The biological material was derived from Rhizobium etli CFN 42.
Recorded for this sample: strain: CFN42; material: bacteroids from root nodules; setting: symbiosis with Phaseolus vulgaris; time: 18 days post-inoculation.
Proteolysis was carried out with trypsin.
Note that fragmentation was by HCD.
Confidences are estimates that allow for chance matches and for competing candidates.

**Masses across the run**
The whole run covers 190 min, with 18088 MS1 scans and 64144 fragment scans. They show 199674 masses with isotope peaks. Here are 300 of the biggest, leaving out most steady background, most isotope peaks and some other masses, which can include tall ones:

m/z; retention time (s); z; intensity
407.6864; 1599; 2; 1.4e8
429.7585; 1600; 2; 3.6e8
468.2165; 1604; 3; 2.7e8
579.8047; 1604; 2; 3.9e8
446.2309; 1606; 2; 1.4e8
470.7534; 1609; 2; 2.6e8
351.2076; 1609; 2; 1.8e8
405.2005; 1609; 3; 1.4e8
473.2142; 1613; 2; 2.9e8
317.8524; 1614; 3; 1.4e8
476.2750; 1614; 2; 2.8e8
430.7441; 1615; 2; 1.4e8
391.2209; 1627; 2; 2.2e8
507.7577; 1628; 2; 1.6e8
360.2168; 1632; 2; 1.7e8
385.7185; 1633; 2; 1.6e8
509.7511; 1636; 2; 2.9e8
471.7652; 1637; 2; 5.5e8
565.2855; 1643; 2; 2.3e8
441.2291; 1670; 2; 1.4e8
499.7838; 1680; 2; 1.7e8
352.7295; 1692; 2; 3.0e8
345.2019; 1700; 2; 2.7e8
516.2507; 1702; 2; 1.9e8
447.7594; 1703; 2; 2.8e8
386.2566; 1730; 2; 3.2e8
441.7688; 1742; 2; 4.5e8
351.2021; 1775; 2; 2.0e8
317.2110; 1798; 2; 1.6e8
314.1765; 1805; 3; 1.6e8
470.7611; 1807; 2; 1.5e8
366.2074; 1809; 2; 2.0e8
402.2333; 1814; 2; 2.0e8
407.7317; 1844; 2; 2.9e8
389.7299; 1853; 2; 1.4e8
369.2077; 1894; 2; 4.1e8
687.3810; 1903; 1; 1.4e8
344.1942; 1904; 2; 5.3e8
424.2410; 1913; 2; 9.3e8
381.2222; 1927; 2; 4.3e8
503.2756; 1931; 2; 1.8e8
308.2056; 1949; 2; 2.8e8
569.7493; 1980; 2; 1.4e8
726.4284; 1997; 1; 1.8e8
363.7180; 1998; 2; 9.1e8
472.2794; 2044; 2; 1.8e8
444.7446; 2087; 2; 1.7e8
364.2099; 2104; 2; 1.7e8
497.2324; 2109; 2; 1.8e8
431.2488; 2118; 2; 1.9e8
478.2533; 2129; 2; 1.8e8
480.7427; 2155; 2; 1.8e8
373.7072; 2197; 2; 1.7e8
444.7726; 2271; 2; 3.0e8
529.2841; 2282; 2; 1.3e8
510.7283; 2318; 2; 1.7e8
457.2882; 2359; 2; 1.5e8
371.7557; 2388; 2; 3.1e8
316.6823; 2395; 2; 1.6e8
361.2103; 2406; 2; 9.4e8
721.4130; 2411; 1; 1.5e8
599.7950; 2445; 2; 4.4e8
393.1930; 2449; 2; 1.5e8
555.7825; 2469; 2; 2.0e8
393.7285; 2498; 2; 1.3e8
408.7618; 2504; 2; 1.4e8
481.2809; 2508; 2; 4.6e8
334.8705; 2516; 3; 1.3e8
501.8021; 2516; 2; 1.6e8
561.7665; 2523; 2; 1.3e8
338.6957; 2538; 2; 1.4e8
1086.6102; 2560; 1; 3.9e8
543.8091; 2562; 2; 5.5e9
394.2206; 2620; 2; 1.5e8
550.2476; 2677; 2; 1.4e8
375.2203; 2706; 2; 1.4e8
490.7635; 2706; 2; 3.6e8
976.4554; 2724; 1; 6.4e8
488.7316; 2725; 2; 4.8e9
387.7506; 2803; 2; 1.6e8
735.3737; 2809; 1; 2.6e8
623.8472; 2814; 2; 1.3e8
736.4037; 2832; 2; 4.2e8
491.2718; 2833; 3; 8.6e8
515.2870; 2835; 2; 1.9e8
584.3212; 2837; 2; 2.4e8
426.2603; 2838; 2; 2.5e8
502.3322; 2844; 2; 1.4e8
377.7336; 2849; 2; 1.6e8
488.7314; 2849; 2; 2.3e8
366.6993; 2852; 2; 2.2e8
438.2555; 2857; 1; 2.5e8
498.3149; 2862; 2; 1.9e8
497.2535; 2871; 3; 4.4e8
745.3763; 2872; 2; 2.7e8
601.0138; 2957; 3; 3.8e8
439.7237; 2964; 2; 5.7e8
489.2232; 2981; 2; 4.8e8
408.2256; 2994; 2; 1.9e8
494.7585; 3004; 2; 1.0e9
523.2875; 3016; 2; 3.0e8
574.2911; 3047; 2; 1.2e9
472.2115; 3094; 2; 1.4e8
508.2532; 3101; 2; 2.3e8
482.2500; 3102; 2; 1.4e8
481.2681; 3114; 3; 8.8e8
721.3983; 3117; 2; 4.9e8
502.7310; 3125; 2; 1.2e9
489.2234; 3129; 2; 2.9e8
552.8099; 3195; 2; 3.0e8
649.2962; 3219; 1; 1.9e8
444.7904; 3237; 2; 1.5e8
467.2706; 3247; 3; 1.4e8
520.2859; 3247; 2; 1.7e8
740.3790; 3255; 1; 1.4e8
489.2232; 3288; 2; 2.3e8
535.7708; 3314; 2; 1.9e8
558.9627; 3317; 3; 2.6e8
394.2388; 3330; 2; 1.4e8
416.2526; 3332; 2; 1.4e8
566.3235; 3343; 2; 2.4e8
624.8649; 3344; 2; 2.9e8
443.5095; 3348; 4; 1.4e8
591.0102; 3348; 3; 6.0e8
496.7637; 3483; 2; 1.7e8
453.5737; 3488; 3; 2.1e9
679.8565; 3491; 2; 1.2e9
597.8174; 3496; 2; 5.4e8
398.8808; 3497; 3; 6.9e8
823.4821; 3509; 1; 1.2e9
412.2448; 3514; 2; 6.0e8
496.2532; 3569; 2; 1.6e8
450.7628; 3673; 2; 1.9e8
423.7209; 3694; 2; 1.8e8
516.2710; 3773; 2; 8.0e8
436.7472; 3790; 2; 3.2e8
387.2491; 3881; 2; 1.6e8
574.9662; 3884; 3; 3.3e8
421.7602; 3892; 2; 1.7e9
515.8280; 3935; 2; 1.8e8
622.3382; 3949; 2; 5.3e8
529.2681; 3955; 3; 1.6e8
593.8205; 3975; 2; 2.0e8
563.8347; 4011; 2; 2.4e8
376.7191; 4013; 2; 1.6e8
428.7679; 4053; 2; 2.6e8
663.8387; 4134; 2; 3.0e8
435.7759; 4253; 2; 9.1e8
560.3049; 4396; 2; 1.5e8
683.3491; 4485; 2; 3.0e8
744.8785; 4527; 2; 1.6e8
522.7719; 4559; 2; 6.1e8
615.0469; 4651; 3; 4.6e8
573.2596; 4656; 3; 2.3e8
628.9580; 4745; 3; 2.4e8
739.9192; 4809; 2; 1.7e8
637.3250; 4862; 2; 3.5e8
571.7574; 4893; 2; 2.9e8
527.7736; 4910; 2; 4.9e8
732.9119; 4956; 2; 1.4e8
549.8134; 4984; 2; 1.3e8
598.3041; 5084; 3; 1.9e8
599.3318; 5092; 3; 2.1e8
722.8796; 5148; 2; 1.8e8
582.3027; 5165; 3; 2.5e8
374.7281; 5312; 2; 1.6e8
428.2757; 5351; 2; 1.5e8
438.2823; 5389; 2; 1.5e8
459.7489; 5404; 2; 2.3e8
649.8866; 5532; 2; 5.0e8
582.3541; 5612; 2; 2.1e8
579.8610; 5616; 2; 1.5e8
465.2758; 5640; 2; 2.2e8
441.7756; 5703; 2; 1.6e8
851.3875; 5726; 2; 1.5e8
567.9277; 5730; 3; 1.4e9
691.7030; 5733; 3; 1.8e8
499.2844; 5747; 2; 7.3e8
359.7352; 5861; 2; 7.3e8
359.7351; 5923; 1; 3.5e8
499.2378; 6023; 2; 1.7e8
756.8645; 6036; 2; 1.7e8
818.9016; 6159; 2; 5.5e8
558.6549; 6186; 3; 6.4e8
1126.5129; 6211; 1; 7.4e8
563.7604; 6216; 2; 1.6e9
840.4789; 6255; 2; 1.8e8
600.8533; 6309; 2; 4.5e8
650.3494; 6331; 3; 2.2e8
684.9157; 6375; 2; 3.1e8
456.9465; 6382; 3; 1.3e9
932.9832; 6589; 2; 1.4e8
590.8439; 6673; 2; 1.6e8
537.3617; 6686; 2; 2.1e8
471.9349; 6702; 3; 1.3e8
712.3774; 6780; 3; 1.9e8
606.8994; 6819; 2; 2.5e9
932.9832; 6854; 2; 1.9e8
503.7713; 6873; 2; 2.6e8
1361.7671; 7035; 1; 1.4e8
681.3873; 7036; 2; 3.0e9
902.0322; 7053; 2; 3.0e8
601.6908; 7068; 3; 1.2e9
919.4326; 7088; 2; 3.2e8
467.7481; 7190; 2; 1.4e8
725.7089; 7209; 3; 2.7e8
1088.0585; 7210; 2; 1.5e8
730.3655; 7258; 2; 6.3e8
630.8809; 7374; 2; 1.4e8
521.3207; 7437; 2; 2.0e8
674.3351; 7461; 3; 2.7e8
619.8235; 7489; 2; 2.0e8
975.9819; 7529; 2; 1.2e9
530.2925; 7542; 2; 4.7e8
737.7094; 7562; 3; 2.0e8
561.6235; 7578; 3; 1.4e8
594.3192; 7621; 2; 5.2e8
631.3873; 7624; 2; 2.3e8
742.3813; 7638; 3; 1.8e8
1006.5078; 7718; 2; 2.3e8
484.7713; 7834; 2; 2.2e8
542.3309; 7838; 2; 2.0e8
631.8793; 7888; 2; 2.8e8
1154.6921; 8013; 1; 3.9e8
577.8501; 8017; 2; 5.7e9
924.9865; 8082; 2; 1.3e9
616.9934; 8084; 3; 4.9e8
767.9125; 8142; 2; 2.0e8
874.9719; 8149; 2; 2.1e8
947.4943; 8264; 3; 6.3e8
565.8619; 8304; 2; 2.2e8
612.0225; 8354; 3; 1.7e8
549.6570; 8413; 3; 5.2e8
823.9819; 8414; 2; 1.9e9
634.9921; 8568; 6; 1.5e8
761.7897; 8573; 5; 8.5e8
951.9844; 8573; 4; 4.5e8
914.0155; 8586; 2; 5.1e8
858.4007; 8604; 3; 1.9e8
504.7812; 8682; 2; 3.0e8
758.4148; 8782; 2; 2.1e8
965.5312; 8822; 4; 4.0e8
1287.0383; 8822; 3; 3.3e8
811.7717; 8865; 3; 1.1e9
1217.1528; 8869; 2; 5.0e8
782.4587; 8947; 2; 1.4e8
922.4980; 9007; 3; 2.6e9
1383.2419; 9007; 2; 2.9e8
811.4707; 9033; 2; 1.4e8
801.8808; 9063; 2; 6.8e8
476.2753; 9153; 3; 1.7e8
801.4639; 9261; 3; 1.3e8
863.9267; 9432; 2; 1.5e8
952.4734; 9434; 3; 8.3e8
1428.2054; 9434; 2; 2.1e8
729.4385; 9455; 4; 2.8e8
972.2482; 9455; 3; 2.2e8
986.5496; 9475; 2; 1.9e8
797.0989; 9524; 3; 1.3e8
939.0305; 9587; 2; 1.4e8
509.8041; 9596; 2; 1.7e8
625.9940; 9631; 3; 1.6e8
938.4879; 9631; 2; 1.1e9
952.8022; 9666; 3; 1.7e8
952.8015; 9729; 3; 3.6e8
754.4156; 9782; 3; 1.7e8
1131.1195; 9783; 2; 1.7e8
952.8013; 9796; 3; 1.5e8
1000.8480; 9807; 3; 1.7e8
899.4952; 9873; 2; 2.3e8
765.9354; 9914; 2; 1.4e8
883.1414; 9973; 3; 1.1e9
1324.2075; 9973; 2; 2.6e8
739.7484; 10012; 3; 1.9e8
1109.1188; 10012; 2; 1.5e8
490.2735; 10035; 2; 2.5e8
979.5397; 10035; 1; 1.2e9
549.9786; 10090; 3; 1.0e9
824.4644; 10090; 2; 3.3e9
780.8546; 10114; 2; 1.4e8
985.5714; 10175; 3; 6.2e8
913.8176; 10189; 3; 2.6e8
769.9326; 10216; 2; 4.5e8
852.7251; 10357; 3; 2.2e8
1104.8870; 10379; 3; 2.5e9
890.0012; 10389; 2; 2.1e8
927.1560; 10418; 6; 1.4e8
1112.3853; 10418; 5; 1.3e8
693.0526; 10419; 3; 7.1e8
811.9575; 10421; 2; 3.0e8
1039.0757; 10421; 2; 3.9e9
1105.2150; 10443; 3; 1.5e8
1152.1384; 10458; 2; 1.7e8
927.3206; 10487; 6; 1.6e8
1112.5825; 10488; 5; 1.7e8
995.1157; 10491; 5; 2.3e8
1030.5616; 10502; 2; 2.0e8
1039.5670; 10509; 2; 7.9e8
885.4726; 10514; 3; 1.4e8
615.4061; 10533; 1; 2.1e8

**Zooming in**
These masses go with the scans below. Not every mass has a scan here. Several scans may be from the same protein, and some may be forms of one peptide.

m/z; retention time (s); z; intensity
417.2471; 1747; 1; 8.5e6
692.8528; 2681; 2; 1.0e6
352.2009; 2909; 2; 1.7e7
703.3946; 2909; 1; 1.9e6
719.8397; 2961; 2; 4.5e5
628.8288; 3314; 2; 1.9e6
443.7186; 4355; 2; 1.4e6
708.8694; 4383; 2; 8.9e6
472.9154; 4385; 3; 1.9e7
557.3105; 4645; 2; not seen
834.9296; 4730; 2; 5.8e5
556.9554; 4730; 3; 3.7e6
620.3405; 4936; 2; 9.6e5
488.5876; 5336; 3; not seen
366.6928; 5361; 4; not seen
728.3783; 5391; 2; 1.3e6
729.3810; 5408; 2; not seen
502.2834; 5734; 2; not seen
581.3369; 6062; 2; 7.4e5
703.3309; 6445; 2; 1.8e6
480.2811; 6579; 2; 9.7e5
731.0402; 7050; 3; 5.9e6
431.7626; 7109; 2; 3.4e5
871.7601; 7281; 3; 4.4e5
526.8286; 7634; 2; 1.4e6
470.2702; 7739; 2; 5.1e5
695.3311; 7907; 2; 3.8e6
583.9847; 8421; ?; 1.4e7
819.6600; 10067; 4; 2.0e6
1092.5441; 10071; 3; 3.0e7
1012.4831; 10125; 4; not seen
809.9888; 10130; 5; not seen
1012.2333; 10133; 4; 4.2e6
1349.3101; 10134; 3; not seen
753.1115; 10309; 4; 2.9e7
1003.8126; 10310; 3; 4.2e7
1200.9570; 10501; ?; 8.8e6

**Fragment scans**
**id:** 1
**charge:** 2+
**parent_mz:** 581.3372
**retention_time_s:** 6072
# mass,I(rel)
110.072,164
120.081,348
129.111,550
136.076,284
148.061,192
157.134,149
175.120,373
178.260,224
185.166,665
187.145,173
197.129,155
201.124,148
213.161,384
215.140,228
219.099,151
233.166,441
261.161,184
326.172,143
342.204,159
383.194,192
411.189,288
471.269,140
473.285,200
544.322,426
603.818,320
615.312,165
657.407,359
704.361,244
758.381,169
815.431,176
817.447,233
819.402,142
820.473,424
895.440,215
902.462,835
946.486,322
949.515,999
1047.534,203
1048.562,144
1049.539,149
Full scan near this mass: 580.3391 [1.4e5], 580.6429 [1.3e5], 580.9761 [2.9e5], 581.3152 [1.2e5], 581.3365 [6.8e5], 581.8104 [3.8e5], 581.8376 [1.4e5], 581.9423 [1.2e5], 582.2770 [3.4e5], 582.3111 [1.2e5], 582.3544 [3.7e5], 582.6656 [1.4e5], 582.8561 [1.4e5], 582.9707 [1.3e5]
Peak labels:
949.515: y8
185.166: a2
544.322: y5
820.473: y7
213.161: b2
175.120: y1
657.407: y6
136.076: immonium Y
473.285: y4
342.204: b3
Shortlist:
- IVEYLAVQAR - confident, 99%
Source protein: Lon protease (lon, Q2K9U5)

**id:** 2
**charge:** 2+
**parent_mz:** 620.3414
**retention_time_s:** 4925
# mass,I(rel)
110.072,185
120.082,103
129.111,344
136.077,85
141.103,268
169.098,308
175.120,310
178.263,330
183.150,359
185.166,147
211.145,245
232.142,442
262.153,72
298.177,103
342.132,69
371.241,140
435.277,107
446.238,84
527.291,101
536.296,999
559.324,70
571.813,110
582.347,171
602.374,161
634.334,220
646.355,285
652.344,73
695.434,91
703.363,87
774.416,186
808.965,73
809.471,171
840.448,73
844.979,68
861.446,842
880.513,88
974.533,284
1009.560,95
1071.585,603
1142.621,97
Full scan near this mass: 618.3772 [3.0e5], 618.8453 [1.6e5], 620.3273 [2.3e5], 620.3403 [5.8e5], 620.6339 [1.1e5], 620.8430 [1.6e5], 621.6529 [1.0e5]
Peak labels:
536.296: y10++
861.446: y8
1071.585: y10
232.142: y2
183.150: int. PL-CO
175.120: y1
169.098: b2
646.355: y6
974.533: y9
141.103: a2
211.145: int. PL
774.416: y7
571.813: y11++
298.177: int. PLS
527.291: y10-H2O++
1142.621: y11
446.238: y4
559.324: y5
Shortlist:
- PAPLSQSIVDGR - confident, 99%
Source protein: Probable oxidoreductase protein (RHE_CH02051, Q2K8K1)

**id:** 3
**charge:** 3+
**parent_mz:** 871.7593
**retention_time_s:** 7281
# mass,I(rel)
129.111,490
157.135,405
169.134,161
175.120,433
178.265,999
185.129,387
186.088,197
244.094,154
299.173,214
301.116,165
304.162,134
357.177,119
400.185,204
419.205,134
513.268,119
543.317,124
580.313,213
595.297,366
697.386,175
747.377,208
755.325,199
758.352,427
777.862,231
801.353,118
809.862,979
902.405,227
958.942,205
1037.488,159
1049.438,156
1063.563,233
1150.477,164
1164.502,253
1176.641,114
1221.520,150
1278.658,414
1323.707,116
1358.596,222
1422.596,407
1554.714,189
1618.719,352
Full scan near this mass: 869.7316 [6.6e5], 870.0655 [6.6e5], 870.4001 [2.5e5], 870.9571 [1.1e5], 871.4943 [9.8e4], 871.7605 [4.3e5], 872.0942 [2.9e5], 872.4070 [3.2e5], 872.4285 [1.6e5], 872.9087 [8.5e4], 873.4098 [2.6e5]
Peak labels:
809.862: y15++
175.120: y1
1422.596: y13
157.135: a2
185.129: b2
595.297: y5
1618.719: y15
777.862: y15-CH4SO++
902.405: y17++
1358.596: y13-CH4SO
299.173: int. IGQ
580.313: b6-H2O
958.942: y18++
400.185: int. DQGV
755.325: y6
186.088: int. QG
1554.714: y15-CH4SO
697.386: b7
301.116: int. DQG
1150.477: y9
1049.438: y8
244.094: int. DQ
1221.520: y10
304.162: y2
357.177: int. IDQ
801.353: y15-NH3++
Shortlist:
- ALIDQGVIGQPVGGSATFM(ox)C(cam)PGHER - confident, 99%
Source protein: Probable oxidoreductase protein (RHE_CH02051, Q2K8K1)

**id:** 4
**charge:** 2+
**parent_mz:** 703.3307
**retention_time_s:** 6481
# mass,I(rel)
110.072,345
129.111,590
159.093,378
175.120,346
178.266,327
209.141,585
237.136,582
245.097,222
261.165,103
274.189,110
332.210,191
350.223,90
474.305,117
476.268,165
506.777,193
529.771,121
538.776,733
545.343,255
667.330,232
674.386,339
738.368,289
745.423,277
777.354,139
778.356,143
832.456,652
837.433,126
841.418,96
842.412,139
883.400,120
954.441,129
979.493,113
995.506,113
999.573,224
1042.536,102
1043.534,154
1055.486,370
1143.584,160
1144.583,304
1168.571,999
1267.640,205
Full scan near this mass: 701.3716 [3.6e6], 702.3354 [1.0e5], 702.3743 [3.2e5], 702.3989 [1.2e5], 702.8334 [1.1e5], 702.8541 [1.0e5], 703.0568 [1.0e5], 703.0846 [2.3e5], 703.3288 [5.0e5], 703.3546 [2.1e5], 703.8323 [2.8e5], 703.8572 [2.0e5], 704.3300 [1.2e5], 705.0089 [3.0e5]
Peak labels:
538.776: y10++
832.456: y8
175.120: y1
674.386: y6
745.423: y7
545.343: y5
506.777: y10-CH4SO++
529.771: y10-H2O++
474.305: y4
979.493: y9
274.189: y2
Shortlist:
- (pyro)-QMSPM(ox)SAEATVVR - confident, 99%
Source protein: Lon protease (lon, Q2K9U5)

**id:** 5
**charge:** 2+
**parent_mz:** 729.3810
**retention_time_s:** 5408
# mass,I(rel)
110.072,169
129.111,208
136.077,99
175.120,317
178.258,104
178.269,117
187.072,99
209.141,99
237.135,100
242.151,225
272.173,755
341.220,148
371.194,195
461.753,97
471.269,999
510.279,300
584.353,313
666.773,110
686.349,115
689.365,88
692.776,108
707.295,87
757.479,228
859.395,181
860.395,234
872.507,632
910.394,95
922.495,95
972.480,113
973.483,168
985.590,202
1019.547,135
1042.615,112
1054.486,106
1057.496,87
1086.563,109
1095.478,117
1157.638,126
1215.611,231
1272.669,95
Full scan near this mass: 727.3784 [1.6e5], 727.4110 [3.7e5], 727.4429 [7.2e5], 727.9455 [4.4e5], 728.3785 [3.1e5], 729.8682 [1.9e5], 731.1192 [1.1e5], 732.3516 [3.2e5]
Peak labels:
272.173: y2
175.120: y1
860.395: y8 iso1
242.151: b2
371.194: b3
859.395: y8
973.483: y9 iso1
972.480: y9
Shortlist:
- LQELLTEAGNDPR at M+2 - confident, 99%
Source protein: DNA ligase (ATP) (RHE_PE00252, Q2K0P3)

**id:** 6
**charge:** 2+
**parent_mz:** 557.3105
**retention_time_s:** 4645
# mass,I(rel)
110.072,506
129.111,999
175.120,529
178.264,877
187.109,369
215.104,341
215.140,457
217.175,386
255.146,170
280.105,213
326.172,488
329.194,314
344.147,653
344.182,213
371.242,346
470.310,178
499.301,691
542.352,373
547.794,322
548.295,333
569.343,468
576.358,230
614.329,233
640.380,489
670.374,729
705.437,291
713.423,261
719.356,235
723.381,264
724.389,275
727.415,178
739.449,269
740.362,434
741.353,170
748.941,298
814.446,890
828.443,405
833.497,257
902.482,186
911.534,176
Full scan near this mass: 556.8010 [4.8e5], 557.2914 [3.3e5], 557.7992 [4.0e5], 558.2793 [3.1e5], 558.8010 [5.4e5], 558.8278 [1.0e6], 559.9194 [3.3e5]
Peak labels:
175.120: y1
640.380: y6
569.343: y5
739.449: y7
911.534: y9
255.146: y2-NH3
Shortlist:
- MATAVAPLSPR - confident, 99%
Source protein: DNA ligase (ATP) (RHE_PE00252, Q2K0P3)

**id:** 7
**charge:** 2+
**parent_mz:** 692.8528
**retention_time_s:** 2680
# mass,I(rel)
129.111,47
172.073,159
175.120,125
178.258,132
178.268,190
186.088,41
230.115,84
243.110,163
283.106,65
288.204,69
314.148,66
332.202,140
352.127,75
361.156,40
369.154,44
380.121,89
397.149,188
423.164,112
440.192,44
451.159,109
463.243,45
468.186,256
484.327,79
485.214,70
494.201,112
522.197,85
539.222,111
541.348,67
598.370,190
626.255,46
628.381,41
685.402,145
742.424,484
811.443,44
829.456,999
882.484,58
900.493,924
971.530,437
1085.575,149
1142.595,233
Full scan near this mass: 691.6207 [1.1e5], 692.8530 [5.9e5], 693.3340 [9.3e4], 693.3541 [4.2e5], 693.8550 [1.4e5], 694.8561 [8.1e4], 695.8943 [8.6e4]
Peak labels:
829.456: y9
900.493: y10
742.424: y8
971.530: y11
468.186: b6-NH3
1142.595: y13
598.370: y6
397.149: b5-NH3
243.110: b3
172.073: b2
1085.575: y12
685.402: y7
175.120: y1
539.222: b7-NH3
230.115: int. AAS
484.327: y4
485.214: b6
288.204: y2
541.348: y5
314.148: int. AGNA
283.106: b4-NH3
882.484: y10-H2O
626.255: b8-NH3
811.443: y9-H2O
186.088: int. NA
Shortlist:
- GNAGNAASGSGGPVLR - confident, 99%
Source protein: YscD/Y4YQ C-terminal domain-containing protein (RHE_PD00064, Q8KKZ4)

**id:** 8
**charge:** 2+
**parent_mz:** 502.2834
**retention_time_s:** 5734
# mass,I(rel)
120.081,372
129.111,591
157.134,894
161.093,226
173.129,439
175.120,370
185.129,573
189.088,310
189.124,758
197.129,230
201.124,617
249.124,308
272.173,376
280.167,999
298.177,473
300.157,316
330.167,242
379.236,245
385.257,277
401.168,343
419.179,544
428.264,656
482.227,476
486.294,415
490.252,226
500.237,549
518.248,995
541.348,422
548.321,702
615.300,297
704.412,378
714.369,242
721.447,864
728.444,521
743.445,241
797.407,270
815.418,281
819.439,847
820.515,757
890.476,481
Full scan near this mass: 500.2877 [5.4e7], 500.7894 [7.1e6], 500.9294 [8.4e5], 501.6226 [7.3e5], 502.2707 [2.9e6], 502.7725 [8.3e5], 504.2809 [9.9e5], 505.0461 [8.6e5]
Peak labels:
157.134: a2
819.439: y7
428.264: y4
185.129: b2
890.476: y8
541.348: y5
704.412: y6
272.173: y2
175.120: y1
300.157: b3
Shortlist:
- IADYLGVPR - confident, 99%
Source protein: Lon protease (lon, Q2K9U5)

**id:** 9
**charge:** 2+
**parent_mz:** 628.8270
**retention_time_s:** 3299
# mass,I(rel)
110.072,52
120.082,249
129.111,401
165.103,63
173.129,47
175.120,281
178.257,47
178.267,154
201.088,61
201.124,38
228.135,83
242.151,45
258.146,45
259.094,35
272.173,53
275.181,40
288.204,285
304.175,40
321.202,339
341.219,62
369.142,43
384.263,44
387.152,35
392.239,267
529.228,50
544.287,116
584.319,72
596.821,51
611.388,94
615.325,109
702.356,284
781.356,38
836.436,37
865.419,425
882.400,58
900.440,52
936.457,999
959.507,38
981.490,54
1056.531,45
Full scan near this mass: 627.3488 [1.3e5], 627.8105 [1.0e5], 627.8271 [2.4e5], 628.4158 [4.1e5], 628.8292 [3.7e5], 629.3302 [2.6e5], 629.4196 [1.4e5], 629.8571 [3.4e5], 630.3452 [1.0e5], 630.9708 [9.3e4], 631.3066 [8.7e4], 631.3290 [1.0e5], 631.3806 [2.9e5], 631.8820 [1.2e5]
Peak labels:
288.204: y2
175.120: y1
981.490: y9-H2O
110.072: immonium H
900.440: y8
173.129: a2
1056.531: y10
258.146: b3
201.124: b2
836.436: y8-CH4SO
Shortlist:
- SLGVADM(ox)AHAIR - likely, 65%
- something unlisted - unlikely, 35%
Source protein: Probable oxidoreductase protein (RHE_CH02051, Q2K8K1), if the peptide is right

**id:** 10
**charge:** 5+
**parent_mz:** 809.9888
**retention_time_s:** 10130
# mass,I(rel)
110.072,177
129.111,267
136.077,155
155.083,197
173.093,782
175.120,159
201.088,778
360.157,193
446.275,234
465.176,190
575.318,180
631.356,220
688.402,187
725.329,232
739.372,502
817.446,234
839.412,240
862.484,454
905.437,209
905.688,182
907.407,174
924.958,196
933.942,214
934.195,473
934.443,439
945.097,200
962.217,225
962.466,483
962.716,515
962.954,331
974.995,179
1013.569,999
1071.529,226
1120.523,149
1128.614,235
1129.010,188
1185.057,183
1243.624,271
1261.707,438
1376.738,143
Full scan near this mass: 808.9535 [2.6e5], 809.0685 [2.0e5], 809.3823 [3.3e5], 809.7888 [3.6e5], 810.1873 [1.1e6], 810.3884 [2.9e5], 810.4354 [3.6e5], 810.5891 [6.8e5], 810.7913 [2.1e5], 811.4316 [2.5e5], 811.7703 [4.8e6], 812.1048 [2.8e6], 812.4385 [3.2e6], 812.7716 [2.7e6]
Peak labels:
1013.569: y9
173.093: a2
201.088: b2
739.372: y13++
1243.624: y11
446.275: y4
817.446: y7
1071.529: y19++
924.958: y16++
465.176: int. PHDD
688.402: y6
575.318: y5
110.072: immonium H
175.120: y1
136.077: immonium Y
Shortlist:
- AEIDTYTSREDFYEALGHVLEEPHDDPVELEALSR - probable, 90%
Source protein: Lon protease (lon, Q2K9U5)

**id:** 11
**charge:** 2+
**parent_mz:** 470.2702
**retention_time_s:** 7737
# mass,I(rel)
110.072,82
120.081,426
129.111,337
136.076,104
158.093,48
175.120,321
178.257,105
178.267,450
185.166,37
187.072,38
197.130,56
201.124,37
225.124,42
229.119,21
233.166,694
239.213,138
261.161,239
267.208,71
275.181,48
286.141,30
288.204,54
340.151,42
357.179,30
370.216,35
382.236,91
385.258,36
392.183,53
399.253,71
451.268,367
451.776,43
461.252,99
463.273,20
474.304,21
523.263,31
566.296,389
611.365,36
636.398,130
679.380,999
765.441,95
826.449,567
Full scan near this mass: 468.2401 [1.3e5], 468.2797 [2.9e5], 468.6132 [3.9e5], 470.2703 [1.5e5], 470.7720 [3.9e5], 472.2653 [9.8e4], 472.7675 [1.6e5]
Peak labels:
679.380: y5
233.166: a2
826.449: y6
120.081: immonium F
566.296: y4
451.268: y3
175.120: y1
261.161: b2
136.076: immonium Y
288.204: y2
392.183: int. LDY
158.093: y1-NH3
201.124: int. LD-CO
229.119: int. LD
Shortlist:
- IFLDYLR - possible, 50%
- IFIDYLR - possible, 50%
The sequence fits with Ile and with Leu.
Source protein: DNA ligase (ATP) (RHE_PE00252, Q2K0P3)

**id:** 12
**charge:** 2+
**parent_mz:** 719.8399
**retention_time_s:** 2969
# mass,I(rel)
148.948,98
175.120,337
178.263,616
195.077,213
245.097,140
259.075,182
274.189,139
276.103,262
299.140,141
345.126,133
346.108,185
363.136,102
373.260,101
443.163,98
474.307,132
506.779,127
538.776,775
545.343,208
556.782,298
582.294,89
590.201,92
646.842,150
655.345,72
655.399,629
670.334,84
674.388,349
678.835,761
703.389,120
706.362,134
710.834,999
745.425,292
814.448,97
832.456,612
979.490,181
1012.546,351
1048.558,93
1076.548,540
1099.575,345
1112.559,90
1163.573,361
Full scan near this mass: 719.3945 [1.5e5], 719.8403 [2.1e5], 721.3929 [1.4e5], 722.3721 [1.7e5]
Compared with scan 4, the neutral mass is about 33.02 Da heavier. The peaks in common include that scan's y2, y4, y5, y6, y7, y8, y9 and y10++.
Peak labels:
710.834: precursor-H2O++
538.776: y10++
832.456: y8
1076.548: y10
1163.573: y11
1012.546: y10-CH4SO
674.388: y6
1099.575: y11-CH4SO
175.120: y1
745.425: y7
276.103: b2
545.343: y5
346.108: b3-NH3
259.075: b2-NH3
979.490: y9
245.097: int. PM(ox)
274.189: y2
345.126: b3-H2O
474.307: y4
506.779: y10-CH4SO++
363.136: b3
373.260: y3
443.163: b4-NH3
814.448: y8-H2O
590.201: b5-NH3
582.294: y11++
Shortlist:
- QM(ox)SPM(ox)SAEATVVR - confident, 99%
Source protein: Lon protease (lon, Q2K9U5)

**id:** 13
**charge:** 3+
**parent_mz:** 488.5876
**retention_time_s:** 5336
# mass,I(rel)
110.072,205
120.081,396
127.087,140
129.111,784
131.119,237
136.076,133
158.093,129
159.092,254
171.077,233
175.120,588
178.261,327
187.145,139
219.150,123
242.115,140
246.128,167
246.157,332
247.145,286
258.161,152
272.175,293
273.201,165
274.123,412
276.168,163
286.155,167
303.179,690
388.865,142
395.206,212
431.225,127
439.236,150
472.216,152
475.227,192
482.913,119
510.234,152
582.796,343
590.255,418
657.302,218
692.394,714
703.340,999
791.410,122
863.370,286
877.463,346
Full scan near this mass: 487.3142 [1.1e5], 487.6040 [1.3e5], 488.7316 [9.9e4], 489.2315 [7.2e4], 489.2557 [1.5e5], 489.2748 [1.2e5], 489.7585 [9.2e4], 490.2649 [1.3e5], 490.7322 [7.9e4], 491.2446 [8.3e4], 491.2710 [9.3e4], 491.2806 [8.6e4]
Peak labels:
175.120: y1
120.081: immonium F
582.796: y9++
272.175: a2
159.092: immonium W
657.302: y5
395.206: y3
110.072: immonium H
510.234: y4
388.865: y9+++
136.076: immonium Y
158.093: y1-NH3
482.913: precursor-NH3+++
Shortlist:
- WIHEIKFDGYR - confident, 99%
Source protein: DNA ligase (ATP) (RHE_PE00252, Q2K0P3)

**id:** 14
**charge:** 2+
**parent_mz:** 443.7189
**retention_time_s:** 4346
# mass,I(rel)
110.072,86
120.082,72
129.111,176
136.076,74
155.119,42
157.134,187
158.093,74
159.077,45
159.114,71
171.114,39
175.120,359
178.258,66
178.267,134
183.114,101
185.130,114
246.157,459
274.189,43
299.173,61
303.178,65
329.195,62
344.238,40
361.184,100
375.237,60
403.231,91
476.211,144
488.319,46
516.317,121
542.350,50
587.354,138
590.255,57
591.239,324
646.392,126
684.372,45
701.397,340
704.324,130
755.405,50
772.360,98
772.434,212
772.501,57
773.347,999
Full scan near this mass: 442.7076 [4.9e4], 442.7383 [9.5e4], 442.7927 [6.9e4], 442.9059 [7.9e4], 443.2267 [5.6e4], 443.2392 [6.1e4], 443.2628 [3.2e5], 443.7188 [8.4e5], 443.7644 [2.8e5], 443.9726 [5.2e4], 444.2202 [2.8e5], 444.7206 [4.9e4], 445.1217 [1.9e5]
Peak labels: nothing assigned
Shortlist: none found
Part of the spectrum fits: LANALLDR (2+, m/z 443.26): y1 175.120, b2 185.130, b3 299.173, y3 403.231, y4 516.317, y5 587.354, y6 701.397, y7 772.434

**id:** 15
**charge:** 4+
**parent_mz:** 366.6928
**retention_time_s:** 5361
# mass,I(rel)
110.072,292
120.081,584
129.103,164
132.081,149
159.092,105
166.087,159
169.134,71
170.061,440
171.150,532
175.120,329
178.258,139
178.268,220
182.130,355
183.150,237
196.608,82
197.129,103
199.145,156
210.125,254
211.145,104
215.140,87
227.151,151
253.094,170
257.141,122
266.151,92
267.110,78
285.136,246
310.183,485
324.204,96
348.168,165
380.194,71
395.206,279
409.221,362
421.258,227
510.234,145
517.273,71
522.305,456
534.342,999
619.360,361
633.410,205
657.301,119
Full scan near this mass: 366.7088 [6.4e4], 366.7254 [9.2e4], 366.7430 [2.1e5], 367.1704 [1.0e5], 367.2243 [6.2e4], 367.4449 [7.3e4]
Same neutral mass as scan 13, in a different charge state and at about the same time. Recurring here: scan 13's y1, y3, y4 and y5.
Peak labels:
120.081: immonium F
175.120: y1
110.072: immonium H
395.206: y3
510.234: y4
657.301: y5
159.092: immonium W
Shortlist:
- WIHEIKFDGYR - probable, 90%
Source protein: DNA ligase (ATP) (RHE_PE00252, Q2K0P3)

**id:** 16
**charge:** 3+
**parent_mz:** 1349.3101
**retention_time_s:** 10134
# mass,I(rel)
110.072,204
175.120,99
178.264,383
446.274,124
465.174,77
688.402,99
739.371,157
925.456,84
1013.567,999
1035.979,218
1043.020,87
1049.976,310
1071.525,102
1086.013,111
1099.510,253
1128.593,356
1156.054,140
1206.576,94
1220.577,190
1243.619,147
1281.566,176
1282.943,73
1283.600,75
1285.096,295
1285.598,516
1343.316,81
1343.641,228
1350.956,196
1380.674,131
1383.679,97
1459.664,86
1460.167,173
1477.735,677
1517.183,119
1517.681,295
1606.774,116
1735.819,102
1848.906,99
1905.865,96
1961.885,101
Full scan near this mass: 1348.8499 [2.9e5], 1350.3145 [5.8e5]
The same neutral mass as scan 10, in a different charge state and at about the same time. Shared peaks include that scan's y1, y4, y6, y9, y11, y13++ and y19++.
Peak labels:
1013.567: y9
1477.735: y13
1285.598: b22++ iso1
1128.593: y10
1049.976: b18++
1517.681: b26++ iso1
1285.096: b22++
1099.510: b19++
1343.641: precursor-NH3+++
110.072: immonium H
1220.577: b21++
1281.566: b11
1460.167: b25++ iso1
739.371: y13++
1243.619: y11
1156.054: b20++
1380.674: y12
446.274: y4
1517.183: b26++
1606.774: y14
1735.819: y15
1071.525: y19++
1961.885: b17
688.402: y6
1848.906: y16
175.120: y1
1043.020: y18++
1459.664: b25++
1343.316: precursor-H2O+++
465.174: int. PHDD
Shortlist:
- AEIDTYTSREDFYEALGHVLEEPHDDPVELEALSR - probable, 90%
Source protein: Lon protease (lon, Q2K9U5)

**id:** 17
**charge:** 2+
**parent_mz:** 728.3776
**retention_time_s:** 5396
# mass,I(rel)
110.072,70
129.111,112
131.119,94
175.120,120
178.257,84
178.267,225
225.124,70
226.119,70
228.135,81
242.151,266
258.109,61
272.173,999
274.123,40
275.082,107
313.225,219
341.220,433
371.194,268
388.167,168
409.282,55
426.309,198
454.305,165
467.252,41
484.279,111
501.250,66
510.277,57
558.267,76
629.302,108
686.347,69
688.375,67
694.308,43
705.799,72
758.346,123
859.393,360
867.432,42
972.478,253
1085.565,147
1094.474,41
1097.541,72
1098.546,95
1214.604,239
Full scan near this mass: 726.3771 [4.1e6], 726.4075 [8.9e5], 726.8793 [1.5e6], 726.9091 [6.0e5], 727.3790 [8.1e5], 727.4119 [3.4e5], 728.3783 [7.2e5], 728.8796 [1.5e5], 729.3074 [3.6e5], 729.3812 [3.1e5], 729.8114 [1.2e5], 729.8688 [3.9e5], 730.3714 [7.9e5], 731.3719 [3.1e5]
Peak labels:
272.173: y2
859.393: y8
371.194: b3
242.151: b2
972.478: y9
1214.604: y11
1085.565: y10
758.346: y7
175.120: y1
484.279: b4
629.302: y6
558.267: y5
225.124: b2-NH3
258.109: int. QE
467.252: b4-NH3
Shortlist:
- LQELLTEAGNDPR - confident, 99%
Source protein: DNA ligase (ATP) (RHE_PE00252, Q2K0P3)

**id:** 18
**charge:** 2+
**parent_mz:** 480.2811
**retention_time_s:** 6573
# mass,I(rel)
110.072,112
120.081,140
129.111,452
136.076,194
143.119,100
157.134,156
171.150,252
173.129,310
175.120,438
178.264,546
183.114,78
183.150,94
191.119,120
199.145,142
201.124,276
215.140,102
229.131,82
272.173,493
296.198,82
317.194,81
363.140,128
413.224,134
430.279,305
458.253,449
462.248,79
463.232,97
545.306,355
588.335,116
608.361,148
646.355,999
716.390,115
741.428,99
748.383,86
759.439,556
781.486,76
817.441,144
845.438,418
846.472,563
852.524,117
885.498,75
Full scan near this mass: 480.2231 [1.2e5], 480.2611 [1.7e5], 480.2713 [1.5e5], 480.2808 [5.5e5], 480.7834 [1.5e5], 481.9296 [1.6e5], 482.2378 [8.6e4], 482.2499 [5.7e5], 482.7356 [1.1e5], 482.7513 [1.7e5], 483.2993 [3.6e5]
Peak labels:
646.355: y6
846.472: y8
759.439: y7
175.120: y1
545.306: y5
173.129: a2
430.279: y4
201.124: b2
215.140: int. IT
741.428: y7-H2O
296.198: b3-H2O
229.131: y2-NH3
317.194: y3
183.114: b2-H2O
Shortlist:
- LSITDLAAR - confident, 99%
Source protein: Proline dehydrogenase protein (putR, Q2JYR1)

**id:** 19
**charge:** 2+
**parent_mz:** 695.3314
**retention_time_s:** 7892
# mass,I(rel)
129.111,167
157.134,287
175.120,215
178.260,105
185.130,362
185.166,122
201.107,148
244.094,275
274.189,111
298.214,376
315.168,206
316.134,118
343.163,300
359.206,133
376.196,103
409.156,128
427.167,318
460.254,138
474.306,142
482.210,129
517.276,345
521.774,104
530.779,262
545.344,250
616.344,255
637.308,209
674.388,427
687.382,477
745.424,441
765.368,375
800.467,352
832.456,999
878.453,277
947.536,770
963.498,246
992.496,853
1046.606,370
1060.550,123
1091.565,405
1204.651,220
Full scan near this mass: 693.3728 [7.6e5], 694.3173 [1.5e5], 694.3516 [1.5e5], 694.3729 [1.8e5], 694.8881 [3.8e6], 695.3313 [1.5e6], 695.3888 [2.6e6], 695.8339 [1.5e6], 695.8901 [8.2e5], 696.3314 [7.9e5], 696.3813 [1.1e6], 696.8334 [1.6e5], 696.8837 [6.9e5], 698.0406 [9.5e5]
Compared with scan 4, this peptide measures about 16.00 Da lighter. Shared peaks include that scan's y1, y2, y4, y5, y6, y7 and y8. Moved by the same mass, divided by the ion's charge: scan 4's y9 to 963.498, y10++ to 530.779.
Peak labels:
832.456: y8
745.424: y7
674.388: y6
427.167: b4
530.779: y10++
545.344: y5
963.498: y9
175.120: y1
474.306: y4
409.156: b4-H2O
1060.550: y10
316.134: int. MSP
274.189: y2
521.774: y10-H2O++
Shortlist:
- (pyro)-QMSPMSAEATVVR - confident, 99%
Source protein: Lon protease (lon, Q2K9U5)
Probable second peptide in the scan: GADVVFIAVGTPSR (2+, m/z 694.88): b3 244.094, b4 343.163, y3 359.206, y4 460.254, y5 517.276, y6 616.344, y7 687.382, y8 800.467, y9 947.536, y10 1046.606

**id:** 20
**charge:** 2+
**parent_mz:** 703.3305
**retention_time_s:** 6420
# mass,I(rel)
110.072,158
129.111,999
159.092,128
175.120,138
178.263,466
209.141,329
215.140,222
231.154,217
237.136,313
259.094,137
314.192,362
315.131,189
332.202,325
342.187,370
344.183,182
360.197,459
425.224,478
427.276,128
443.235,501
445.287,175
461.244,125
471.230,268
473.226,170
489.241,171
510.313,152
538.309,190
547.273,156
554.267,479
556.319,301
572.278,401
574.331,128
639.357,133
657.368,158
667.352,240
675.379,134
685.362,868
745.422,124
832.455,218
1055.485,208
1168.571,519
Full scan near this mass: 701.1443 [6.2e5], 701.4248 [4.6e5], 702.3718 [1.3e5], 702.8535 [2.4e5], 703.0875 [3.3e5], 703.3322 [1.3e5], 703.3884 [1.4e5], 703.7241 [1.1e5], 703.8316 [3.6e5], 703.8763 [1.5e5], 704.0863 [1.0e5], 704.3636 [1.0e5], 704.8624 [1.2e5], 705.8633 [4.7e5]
Same precursor as scan 4. Shared peaks include scan 4's y1, y7 and y8.
Peak labels:
832.455: y8
657.368: y6-NH3
175.120: y1
745.422: y7
Shortlist:
- (pyro)-QMSPM(ox)SAEATVVR - probable, 85%
- something unlisted - unlikely, 15%
Source protein: Lon protease (lon, Q2K9U5)

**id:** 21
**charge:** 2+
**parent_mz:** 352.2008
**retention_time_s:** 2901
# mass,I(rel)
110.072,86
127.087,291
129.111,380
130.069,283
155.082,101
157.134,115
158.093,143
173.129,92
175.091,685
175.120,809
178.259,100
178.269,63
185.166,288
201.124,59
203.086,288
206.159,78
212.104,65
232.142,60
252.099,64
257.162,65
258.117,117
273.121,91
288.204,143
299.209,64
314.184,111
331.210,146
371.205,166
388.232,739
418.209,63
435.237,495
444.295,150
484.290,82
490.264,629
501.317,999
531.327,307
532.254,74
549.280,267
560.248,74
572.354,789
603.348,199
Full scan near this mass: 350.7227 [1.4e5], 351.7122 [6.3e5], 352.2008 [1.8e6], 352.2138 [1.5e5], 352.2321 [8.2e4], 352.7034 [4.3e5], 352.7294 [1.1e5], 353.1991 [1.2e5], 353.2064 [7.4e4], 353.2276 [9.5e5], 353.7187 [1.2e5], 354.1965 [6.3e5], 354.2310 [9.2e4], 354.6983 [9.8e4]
Peak labels:
501.317: y5
175.120: y1
572.354: y6
388.232: y4
175.091: a2
203.086: b2
371.205: y4-NH3
331.210: y3
158.093: y1-NH3
314.184: y3-NH3
484.290: y5-NH3
257.162: y2-NH3
Shortlist:
- MALGGVR - confident, 99%
Source protein: Lon protease (lon, Q2K9U5)

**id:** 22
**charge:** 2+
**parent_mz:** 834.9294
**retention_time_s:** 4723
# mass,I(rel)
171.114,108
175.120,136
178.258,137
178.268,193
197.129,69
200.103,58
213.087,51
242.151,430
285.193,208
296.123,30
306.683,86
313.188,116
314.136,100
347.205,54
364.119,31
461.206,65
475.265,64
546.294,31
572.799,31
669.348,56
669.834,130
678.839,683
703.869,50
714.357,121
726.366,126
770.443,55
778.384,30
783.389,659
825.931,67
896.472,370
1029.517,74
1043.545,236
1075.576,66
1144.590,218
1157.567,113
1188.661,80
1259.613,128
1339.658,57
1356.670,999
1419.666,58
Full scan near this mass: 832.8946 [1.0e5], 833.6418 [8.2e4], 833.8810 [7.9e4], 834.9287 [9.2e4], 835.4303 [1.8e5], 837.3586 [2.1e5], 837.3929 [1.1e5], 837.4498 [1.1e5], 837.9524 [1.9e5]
Peak labels:
1356.670: y13
678.839: y13++
783.389: y8
242.151: b3
896.472: y9
1043.545: y10
1144.590: y11
285.193: a4
175.120: y1
669.834: y13-H2O++
1259.613: y12
726.366: y7
714.357: y14++
313.188: b4
171.114: b2
314.136: int. PDT
825.931: precursor-H2O++
461.206: int. PDTF
475.265: y4
200.103: int. GAA
669.348: y6
347.205: y3
213.087: int. PD
572.799: y11++
296.123: int. PDT-H2O
778.384: y16++
Shortlist:
- IGAAPDTFLGGGHQTAR - confident, 99%
Source protein: Probable oxidoreductase protein (RHE_CH02051, Q2K8K1)

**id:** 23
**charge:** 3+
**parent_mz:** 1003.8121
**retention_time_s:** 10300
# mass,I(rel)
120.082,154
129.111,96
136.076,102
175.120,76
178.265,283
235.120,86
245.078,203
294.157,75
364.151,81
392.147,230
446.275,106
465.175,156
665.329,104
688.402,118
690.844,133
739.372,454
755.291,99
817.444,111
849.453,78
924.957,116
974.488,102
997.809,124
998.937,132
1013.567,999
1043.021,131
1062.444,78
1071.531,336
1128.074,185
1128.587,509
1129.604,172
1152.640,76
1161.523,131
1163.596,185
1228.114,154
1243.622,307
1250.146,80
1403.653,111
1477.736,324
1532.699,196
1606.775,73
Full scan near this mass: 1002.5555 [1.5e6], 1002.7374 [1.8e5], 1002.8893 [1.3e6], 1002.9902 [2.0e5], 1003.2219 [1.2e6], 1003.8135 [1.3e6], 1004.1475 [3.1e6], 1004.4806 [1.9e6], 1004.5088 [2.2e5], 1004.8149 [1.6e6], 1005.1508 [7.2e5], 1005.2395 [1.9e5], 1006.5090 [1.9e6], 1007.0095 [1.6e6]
Against scan 10, this peptide measures about 1036.49 Da lighter. Recurring here: that scan's y4, y6, y7, y9, y11, y13++, y16++ and y19++.
Peak labels:
1013.567: y9
1128.587: y10
739.372: y13++
1071.531: y19++
1477.736: y13
1243.622: y11
392.147: b3
245.078: b2
1532.699: b13
1163.596: y21++
1128.074: y20++
465.175: int. PHDD
120.082: immonium F
1228.114: y22++
690.844: y12++
998.937: b17++
1043.021: y18++
1161.523: b10
997.809: precursor-H2O+++
688.402: y6
924.957: y16++
817.444: y7
1403.653: b12
446.275: y4
974.488: y17++
136.076: immonium Y
755.291: b6
235.120: int. PH
364.151: a3
175.120: y1
294.157: int. GHV
1606.775: y14
Shortlist:
- EDFYEALGHVLEEPHDDPVELEALSR - confident, 99%
Source protein: Lon protease (lon, Q2K9U5)

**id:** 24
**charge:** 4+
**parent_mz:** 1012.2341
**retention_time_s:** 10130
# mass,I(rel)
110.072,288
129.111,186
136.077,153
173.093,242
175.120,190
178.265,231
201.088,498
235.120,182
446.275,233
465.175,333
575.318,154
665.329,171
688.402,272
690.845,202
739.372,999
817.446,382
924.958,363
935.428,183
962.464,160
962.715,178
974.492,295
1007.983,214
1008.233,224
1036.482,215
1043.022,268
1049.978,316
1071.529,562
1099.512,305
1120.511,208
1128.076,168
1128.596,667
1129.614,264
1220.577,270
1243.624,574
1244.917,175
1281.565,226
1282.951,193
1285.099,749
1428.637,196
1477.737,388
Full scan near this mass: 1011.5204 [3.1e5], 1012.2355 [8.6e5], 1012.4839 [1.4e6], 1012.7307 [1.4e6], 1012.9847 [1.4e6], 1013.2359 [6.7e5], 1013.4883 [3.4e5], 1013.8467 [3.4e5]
The same neutral mass as scan 10, in a different charge state and at about the same time. Shared peaks include scan 10's y4, y5, y6, y7, y11, y13++, y16++ and y19++.
Peak labels:
739.372: y13++
1285.099: b22++
1128.596: y10
1243.624: y11
1071.529: y19++
201.088: b2
1477.737: y13
817.446: y7
924.958: y16++
465.175: int. PHDD
1049.978: b18++
1099.512: b19++
974.492: y17++
110.072: immonium H
688.402: y6
1220.577: b21++
1043.022: y18++
173.093: a2
446.275: y4
1281.565: b11
1008.233: precursor-NH3++++ iso1
1007.983: precursor-NH3++++
690.845: y12++
1428.637: b12
175.120: y1
235.120: int. PH
1244.917: y32+++
1128.076: y20++
575.318: y5
136.077: immonium Y
Shortlist:
- AEIDTYTSREDFYEALGHVLEEPHDDPVELEALSR - confident, 99%
Source protein: Lon protease (lon, Q2K9U5)

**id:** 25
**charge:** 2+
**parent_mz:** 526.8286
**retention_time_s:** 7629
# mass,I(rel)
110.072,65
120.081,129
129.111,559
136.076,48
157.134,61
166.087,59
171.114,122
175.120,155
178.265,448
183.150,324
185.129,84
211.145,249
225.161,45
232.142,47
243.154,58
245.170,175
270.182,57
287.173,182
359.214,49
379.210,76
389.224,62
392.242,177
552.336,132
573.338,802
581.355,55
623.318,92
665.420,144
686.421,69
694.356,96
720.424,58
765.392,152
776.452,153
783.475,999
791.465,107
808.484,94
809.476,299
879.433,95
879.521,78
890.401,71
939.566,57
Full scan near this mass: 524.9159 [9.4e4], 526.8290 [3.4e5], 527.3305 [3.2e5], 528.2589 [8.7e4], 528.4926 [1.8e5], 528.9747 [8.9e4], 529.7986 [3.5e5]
Peak labels:
783.475: y7
573.338: y5
287.173: y5++
392.242: y7++
175.120: y1
171.114: b2
686.421: y6
939.566: y9
270.182: b3
Shortlist:
- LGVPLPTLSR - probable, 95%
Source protein: HTH-type transcriptional regulator TtuA (RHE_CH01061, Q2KBB7)

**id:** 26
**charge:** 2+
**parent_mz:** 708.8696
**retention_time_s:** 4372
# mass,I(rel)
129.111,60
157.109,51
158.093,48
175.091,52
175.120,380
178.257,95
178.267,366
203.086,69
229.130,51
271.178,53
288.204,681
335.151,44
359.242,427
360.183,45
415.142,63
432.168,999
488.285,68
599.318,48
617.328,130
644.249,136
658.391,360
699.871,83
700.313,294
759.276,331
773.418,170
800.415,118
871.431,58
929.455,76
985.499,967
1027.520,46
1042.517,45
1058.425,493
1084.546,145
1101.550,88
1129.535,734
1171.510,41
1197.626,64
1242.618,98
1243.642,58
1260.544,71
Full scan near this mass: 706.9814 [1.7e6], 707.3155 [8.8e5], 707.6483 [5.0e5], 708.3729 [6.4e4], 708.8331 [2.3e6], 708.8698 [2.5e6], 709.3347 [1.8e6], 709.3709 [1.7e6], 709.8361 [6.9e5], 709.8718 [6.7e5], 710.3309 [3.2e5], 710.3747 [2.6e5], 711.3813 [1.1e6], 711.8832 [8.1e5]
Peak labels:
1129.535: b11
288.204: y2
175.120: y1
1084.546: y10-NH3
617.328: y5
800.415: b8
1242.618: b12
699.871: precursor-H2O++
929.455: b9
203.086: b2
488.285: y4
1197.626: y11-NH3
871.431: y7-NH3
271.178: y2-NH3
175.091: a2
157.109: y1-H2O
158.093: y1-NH3
599.318: y5-H2O
1027.520: y9-NH3
Shortlist:
- MALGGVRDEAEIR - confident, 99%
Source protein: Lon protease (lon, Q2K9U5)
Probable second peptide in the scan: RC(cam)DPDDALDIAR (2+, m/z 708.83): y3 359.242, b3 432.168, b5 644.249, y6 658.391, b6 759.276, y7 773.418, y9 985.499, b9 1058.425, b10 1171.510

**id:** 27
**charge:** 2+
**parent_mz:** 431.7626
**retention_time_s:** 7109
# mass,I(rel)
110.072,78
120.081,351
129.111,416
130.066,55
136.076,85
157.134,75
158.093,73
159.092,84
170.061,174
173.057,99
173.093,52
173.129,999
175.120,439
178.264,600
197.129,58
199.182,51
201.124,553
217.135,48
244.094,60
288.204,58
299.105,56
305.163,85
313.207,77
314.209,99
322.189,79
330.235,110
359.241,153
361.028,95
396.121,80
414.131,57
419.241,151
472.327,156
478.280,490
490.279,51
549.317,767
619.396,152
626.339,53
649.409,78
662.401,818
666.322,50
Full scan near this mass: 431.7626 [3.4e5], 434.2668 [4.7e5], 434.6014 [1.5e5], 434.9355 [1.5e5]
Peak labels:
173.129: a2
662.401: y6
549.317: y5
201.124: b2
478.280: y4
175.120: y1
120.081: immonium F
314.209: b3
305.163: y2-NH3
322.189: y2
158.093: y1-NH3
Shortlist:
- SLLAGVFR - confident, 98%
Source protein: DNA ligase (ATP) (RHE_PE00252, Q2K0P3)

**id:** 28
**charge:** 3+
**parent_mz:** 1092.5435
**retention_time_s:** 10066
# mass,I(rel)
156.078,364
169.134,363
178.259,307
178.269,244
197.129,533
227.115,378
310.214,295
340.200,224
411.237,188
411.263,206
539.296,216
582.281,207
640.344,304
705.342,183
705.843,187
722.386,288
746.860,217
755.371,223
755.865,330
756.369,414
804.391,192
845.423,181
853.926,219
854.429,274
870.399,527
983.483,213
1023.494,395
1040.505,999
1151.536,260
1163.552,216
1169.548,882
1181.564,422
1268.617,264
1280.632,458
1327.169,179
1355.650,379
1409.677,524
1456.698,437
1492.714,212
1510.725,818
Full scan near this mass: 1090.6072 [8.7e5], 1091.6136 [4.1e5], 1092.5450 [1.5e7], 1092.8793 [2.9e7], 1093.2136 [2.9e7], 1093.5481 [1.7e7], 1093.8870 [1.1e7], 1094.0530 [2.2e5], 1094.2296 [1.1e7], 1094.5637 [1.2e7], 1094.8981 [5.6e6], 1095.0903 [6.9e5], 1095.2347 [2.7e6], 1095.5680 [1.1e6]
Peak labels:
1040.505: y11
1169.548: y12
1510.725: b13
197.129: int. PV
870.399: y9
1409.677: b12
1280.632: b11
1456.698: y15
1181.564: b10
756.369: b13++ iso1
1023.494: b8
1355.650: y14
227.115: y2
156.078: y1
169.134: int. PV-CO
755.865: b13++
640.344: y7
310.214: int. PVI
722.386: b6
854.429: b15++ iso1
1268.617: y13
1151.536: y12-H2O
340.200: y3
755.371: y8
853.926: b15++
746.860: b13-H2O++
539.296: y6
1163.552: b10-H2O
983.483: y10
1492.714: b13-H2O
582.281: b10-H2O++
411.263: int. TPVI
804.391: b14++
411.237: y4
705.843: b12++ iso1
705.342: b12++
Shortlist:
- RPEPIEWDGTVETPVITSVEGLDDTGAAIAH - confident, 99%
Source protein: Lon protease (lon, Q2K9U5)

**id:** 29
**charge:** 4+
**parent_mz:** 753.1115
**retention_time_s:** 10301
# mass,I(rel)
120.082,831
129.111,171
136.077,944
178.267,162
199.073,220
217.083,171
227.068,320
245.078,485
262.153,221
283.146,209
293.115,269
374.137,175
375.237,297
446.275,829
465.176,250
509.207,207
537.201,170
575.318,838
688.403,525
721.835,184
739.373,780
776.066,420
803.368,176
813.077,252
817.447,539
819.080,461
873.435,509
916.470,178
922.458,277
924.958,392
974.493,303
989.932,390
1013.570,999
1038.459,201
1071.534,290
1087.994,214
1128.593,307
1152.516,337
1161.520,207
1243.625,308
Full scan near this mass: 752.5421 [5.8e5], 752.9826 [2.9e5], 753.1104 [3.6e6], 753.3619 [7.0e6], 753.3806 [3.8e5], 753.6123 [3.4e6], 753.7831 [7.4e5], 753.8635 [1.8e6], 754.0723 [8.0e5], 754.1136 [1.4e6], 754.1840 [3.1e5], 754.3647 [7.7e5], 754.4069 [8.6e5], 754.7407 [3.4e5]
Same neutral mass as scan 23, in a different charge state and at about the same time. Recurring here: that scan's y7, y9, y10, y11, y13++, y16++, y17++ and y19++.
Peak labels:
1013.570: y9
136.077: immonium Y
575.318: y5
120.082: immonium F
446.275: y4
739.373: y13++
817.447: y7
688.403: y6
873.435: y23+++
245.078: b2
819.080: y22+++
776.066: y21+++
924.958: y16++
989.932: b17-H2O++
1152.516: b20-H2O++
227.068: b2-H2O
1243.625: y11
1128.593: y10
974.493: y17++
375.237: y3
1071.534: y19++
922.458: y24+++
293.115: int. YE
465.176: int. PHDD
262.153: y2
1087.994: b19-H2O++
1161.520: b10
1038.459: b18-H2O++
374.137: b3-H2O
217.083: a2
537.201: b4-H2O
Shortlist:
- EDFYEALGHVLEEPHDDPVELEALSR - confident, 99%
Source protein: Lon protease (lon, Q2K9U5)

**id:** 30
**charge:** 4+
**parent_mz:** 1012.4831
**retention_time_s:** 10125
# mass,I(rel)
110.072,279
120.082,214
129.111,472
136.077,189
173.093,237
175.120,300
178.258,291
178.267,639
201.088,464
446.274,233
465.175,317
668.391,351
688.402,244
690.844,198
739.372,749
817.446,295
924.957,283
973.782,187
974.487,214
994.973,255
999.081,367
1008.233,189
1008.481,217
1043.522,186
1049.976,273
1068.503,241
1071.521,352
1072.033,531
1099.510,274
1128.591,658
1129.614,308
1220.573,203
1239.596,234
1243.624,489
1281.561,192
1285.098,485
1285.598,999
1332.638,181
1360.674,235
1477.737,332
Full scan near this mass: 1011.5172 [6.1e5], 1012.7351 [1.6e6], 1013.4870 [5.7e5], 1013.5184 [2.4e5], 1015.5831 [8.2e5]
Peak labels:
1285.598: b22++ iso1
739.372: y13++
1128.591: y10
1243.624: y11
1285.098: b22++
201.088: b2
1477.737: y13
465.175: int. PHDD
175.120: y1
817.446: y7
924.957: y16++
110.072: immonium H
1099.510: b19++
1049.976: b18++
688.402: y6
173.093: a2
446.274: y4
974.487: y17++
120.082: immonium F
1220.573: b21++
690.844: y12++
1281.561: b11
136.077: immonium Y
Shortlist:
- AEIDTYTSREDFYEALGHVLEEPHDDPVELEALSR at M+1 - probable, 90%
Source protein: Lon protease (lon, Q2K9U5)

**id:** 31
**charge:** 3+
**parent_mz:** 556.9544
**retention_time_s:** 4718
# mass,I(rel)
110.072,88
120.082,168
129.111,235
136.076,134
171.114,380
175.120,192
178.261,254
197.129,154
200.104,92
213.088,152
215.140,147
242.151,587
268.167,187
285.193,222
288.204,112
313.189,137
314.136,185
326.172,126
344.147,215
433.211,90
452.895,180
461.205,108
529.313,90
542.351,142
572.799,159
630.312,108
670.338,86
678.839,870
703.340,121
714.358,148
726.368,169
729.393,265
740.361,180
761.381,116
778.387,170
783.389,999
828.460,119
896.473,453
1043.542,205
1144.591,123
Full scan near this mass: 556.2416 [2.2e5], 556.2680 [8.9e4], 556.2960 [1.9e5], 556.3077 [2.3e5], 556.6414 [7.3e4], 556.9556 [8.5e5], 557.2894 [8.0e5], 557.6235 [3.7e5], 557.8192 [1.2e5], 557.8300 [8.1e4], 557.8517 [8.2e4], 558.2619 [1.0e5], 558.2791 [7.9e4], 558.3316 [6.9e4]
Same neutral mass as scan 22, in a different charge state and at about the same time. Recurring here: scan 22's y8, y9, y10, y11, y11++, y13++, y14++ and y16++.
Peak labels:
783.389: y8
678.839: y13++
242.151: b3
896.473: y9
171.114: b2
285.193: a4
1043.542: y10
175.120: y1
314.136: int. PDT
778.387: y16++
726.368: y7
120.082: immonium F
572.799: y11++
213.088: int. PD
714.358: y14++
313.189: b4
326.172: y6-H2O++
1144.591: y11
630.312: y12++
461.205: int. PDTF
200.104: int. GAA
110.072: immonium H
Shortlist:
- IGAAPDTFLGGGHQTAR - confident, 99%
Source protein: Probable oxidoreductase protein (RHE_CH02051, Q2K8K1)

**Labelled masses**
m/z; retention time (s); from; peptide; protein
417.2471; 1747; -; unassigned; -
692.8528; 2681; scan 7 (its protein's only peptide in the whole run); GNAGNAASGSGGPVLR; YscD/Y4YQ C-terminal domain-containing protein (Q8KKZ4) (rests on one peptide)
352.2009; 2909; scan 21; MALGGVR; lon
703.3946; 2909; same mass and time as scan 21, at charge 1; MALGGVR; lon
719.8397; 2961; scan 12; QM(ox)SPM(ox)SAEATVVR; lon
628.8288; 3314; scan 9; SLGVADM(ox)AHAIR (uncertain); Probable oxidoreductase protein (Q2K8K1), if the peptide is right
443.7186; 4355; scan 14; unassigned; -
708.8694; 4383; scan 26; MALGGVRDEAEIR; lon
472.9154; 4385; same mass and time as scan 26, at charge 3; MALGGVRDEAEIR; lon
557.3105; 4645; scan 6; MATAVAPLSPR; DNA ligase (ATP) (Q2K0P3)
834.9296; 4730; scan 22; IGAAPDTFLGGGHQTAR; Probable oxidoreductase protein (Q2K8K1)
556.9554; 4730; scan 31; IGAAPDTFLGGGHQTAR; Probable oxidoreductase protein (Q2K8K1)
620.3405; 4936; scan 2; PAPLSQSIVDGR; Probable oxidoreductase protein (Q2K8K1)
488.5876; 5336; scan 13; WIHEIKFDGYR; DNA ligase (ATP) (Q2K0P3)
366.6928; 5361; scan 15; WIHEIKFDGYR; DNA ligase (ATP) (Q2K0P3)
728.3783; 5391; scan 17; LQELLTEAGNDPR; DNA ligase (ATP) (Q2K0P3)
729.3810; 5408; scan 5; LQELLTEAGNDPR at M+2; DNA ligase (ATP) (Q2K0P3)
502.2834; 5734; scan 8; IADYLGVPR; lon
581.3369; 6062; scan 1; IVEYLAVQAR; lon
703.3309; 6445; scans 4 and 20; (pyro)-QMSPM(ox)SAEATVVR; lon
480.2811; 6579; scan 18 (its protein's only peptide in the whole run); LSITDLAAR; putR (rests on one peptide)
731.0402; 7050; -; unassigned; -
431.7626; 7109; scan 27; SLLAGVFR; DNA ligase (ATP) (Q2K0P3)
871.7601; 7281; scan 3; ALIDQGVIGQPVGGSATFM(ox)C(cam)PGHER; Probable oxidoreductase protein (Q2K8K1)
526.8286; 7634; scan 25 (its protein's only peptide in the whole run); LGVPLPTLSR; HTH-type transcriptional regulator TtuA (Q2KBB7) (rests on one peptide)
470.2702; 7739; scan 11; IFLDYLR (I or L uncertain); DNA ligase (ATP) (Q2K0P3)
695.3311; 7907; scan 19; (pyro)-QMSPMSAEATVVR; lon
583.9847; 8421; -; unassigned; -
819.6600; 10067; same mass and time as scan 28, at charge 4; RPEPIEWDGTVETPVITSVEGLDDTGAAIAH; lon
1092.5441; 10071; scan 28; RPEPIEWDGTVETPVITSVEGLDDTGAAIAH; lon
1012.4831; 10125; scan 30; AEIDTYTSREDFYEALGHVLEEPHDDPVELEALSR at M+1; lon
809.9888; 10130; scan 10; AEIDTYTSREDFYEALGHVLEEPHDDPVELEALSR; lon
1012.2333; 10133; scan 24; AEIDTYTSREDFYEALGHVLEEPHDDPVELEALSR; lon
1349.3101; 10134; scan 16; AEIDTYTSREDFYEALGHVLEEPHDDPVELEALSR; lon
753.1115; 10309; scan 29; EDFYEALGHVLEEPHDDPVELEALSR; lon
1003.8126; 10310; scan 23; EDFYEALGHVLEEPHDDPVELEALSR; lon
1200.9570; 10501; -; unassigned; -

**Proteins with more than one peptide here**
- Scans 1, 4, 8, 10, 12, 16, 19, 20, 21, 23, 24, 26, 28, 29 and 30: 8 peptides of Lon protease (lon, Q2K9U5). These scans cover residues 100-134, 282-294, 336-345, 382-394, 576-584 and 775-805 of its 805 residues.
- Scans 2, 3, 22 and 31: 3 peptides of Probable oxidoreductase protein (RHE_CH02051, Q2K8K1). These scans cover residues 117-158 and 352-363 of its 366 residues. Scan 9 may belong here too.
- Scans 5, 6, 11, 13, 15, 17 and 27: 5 peptides of DNA ligase (ATP) (RHE_PE00252, Q2K0P3). These scans cover residues 267-277, 373-385, 453-460, 797-803 and 807-817 of its 882 residues.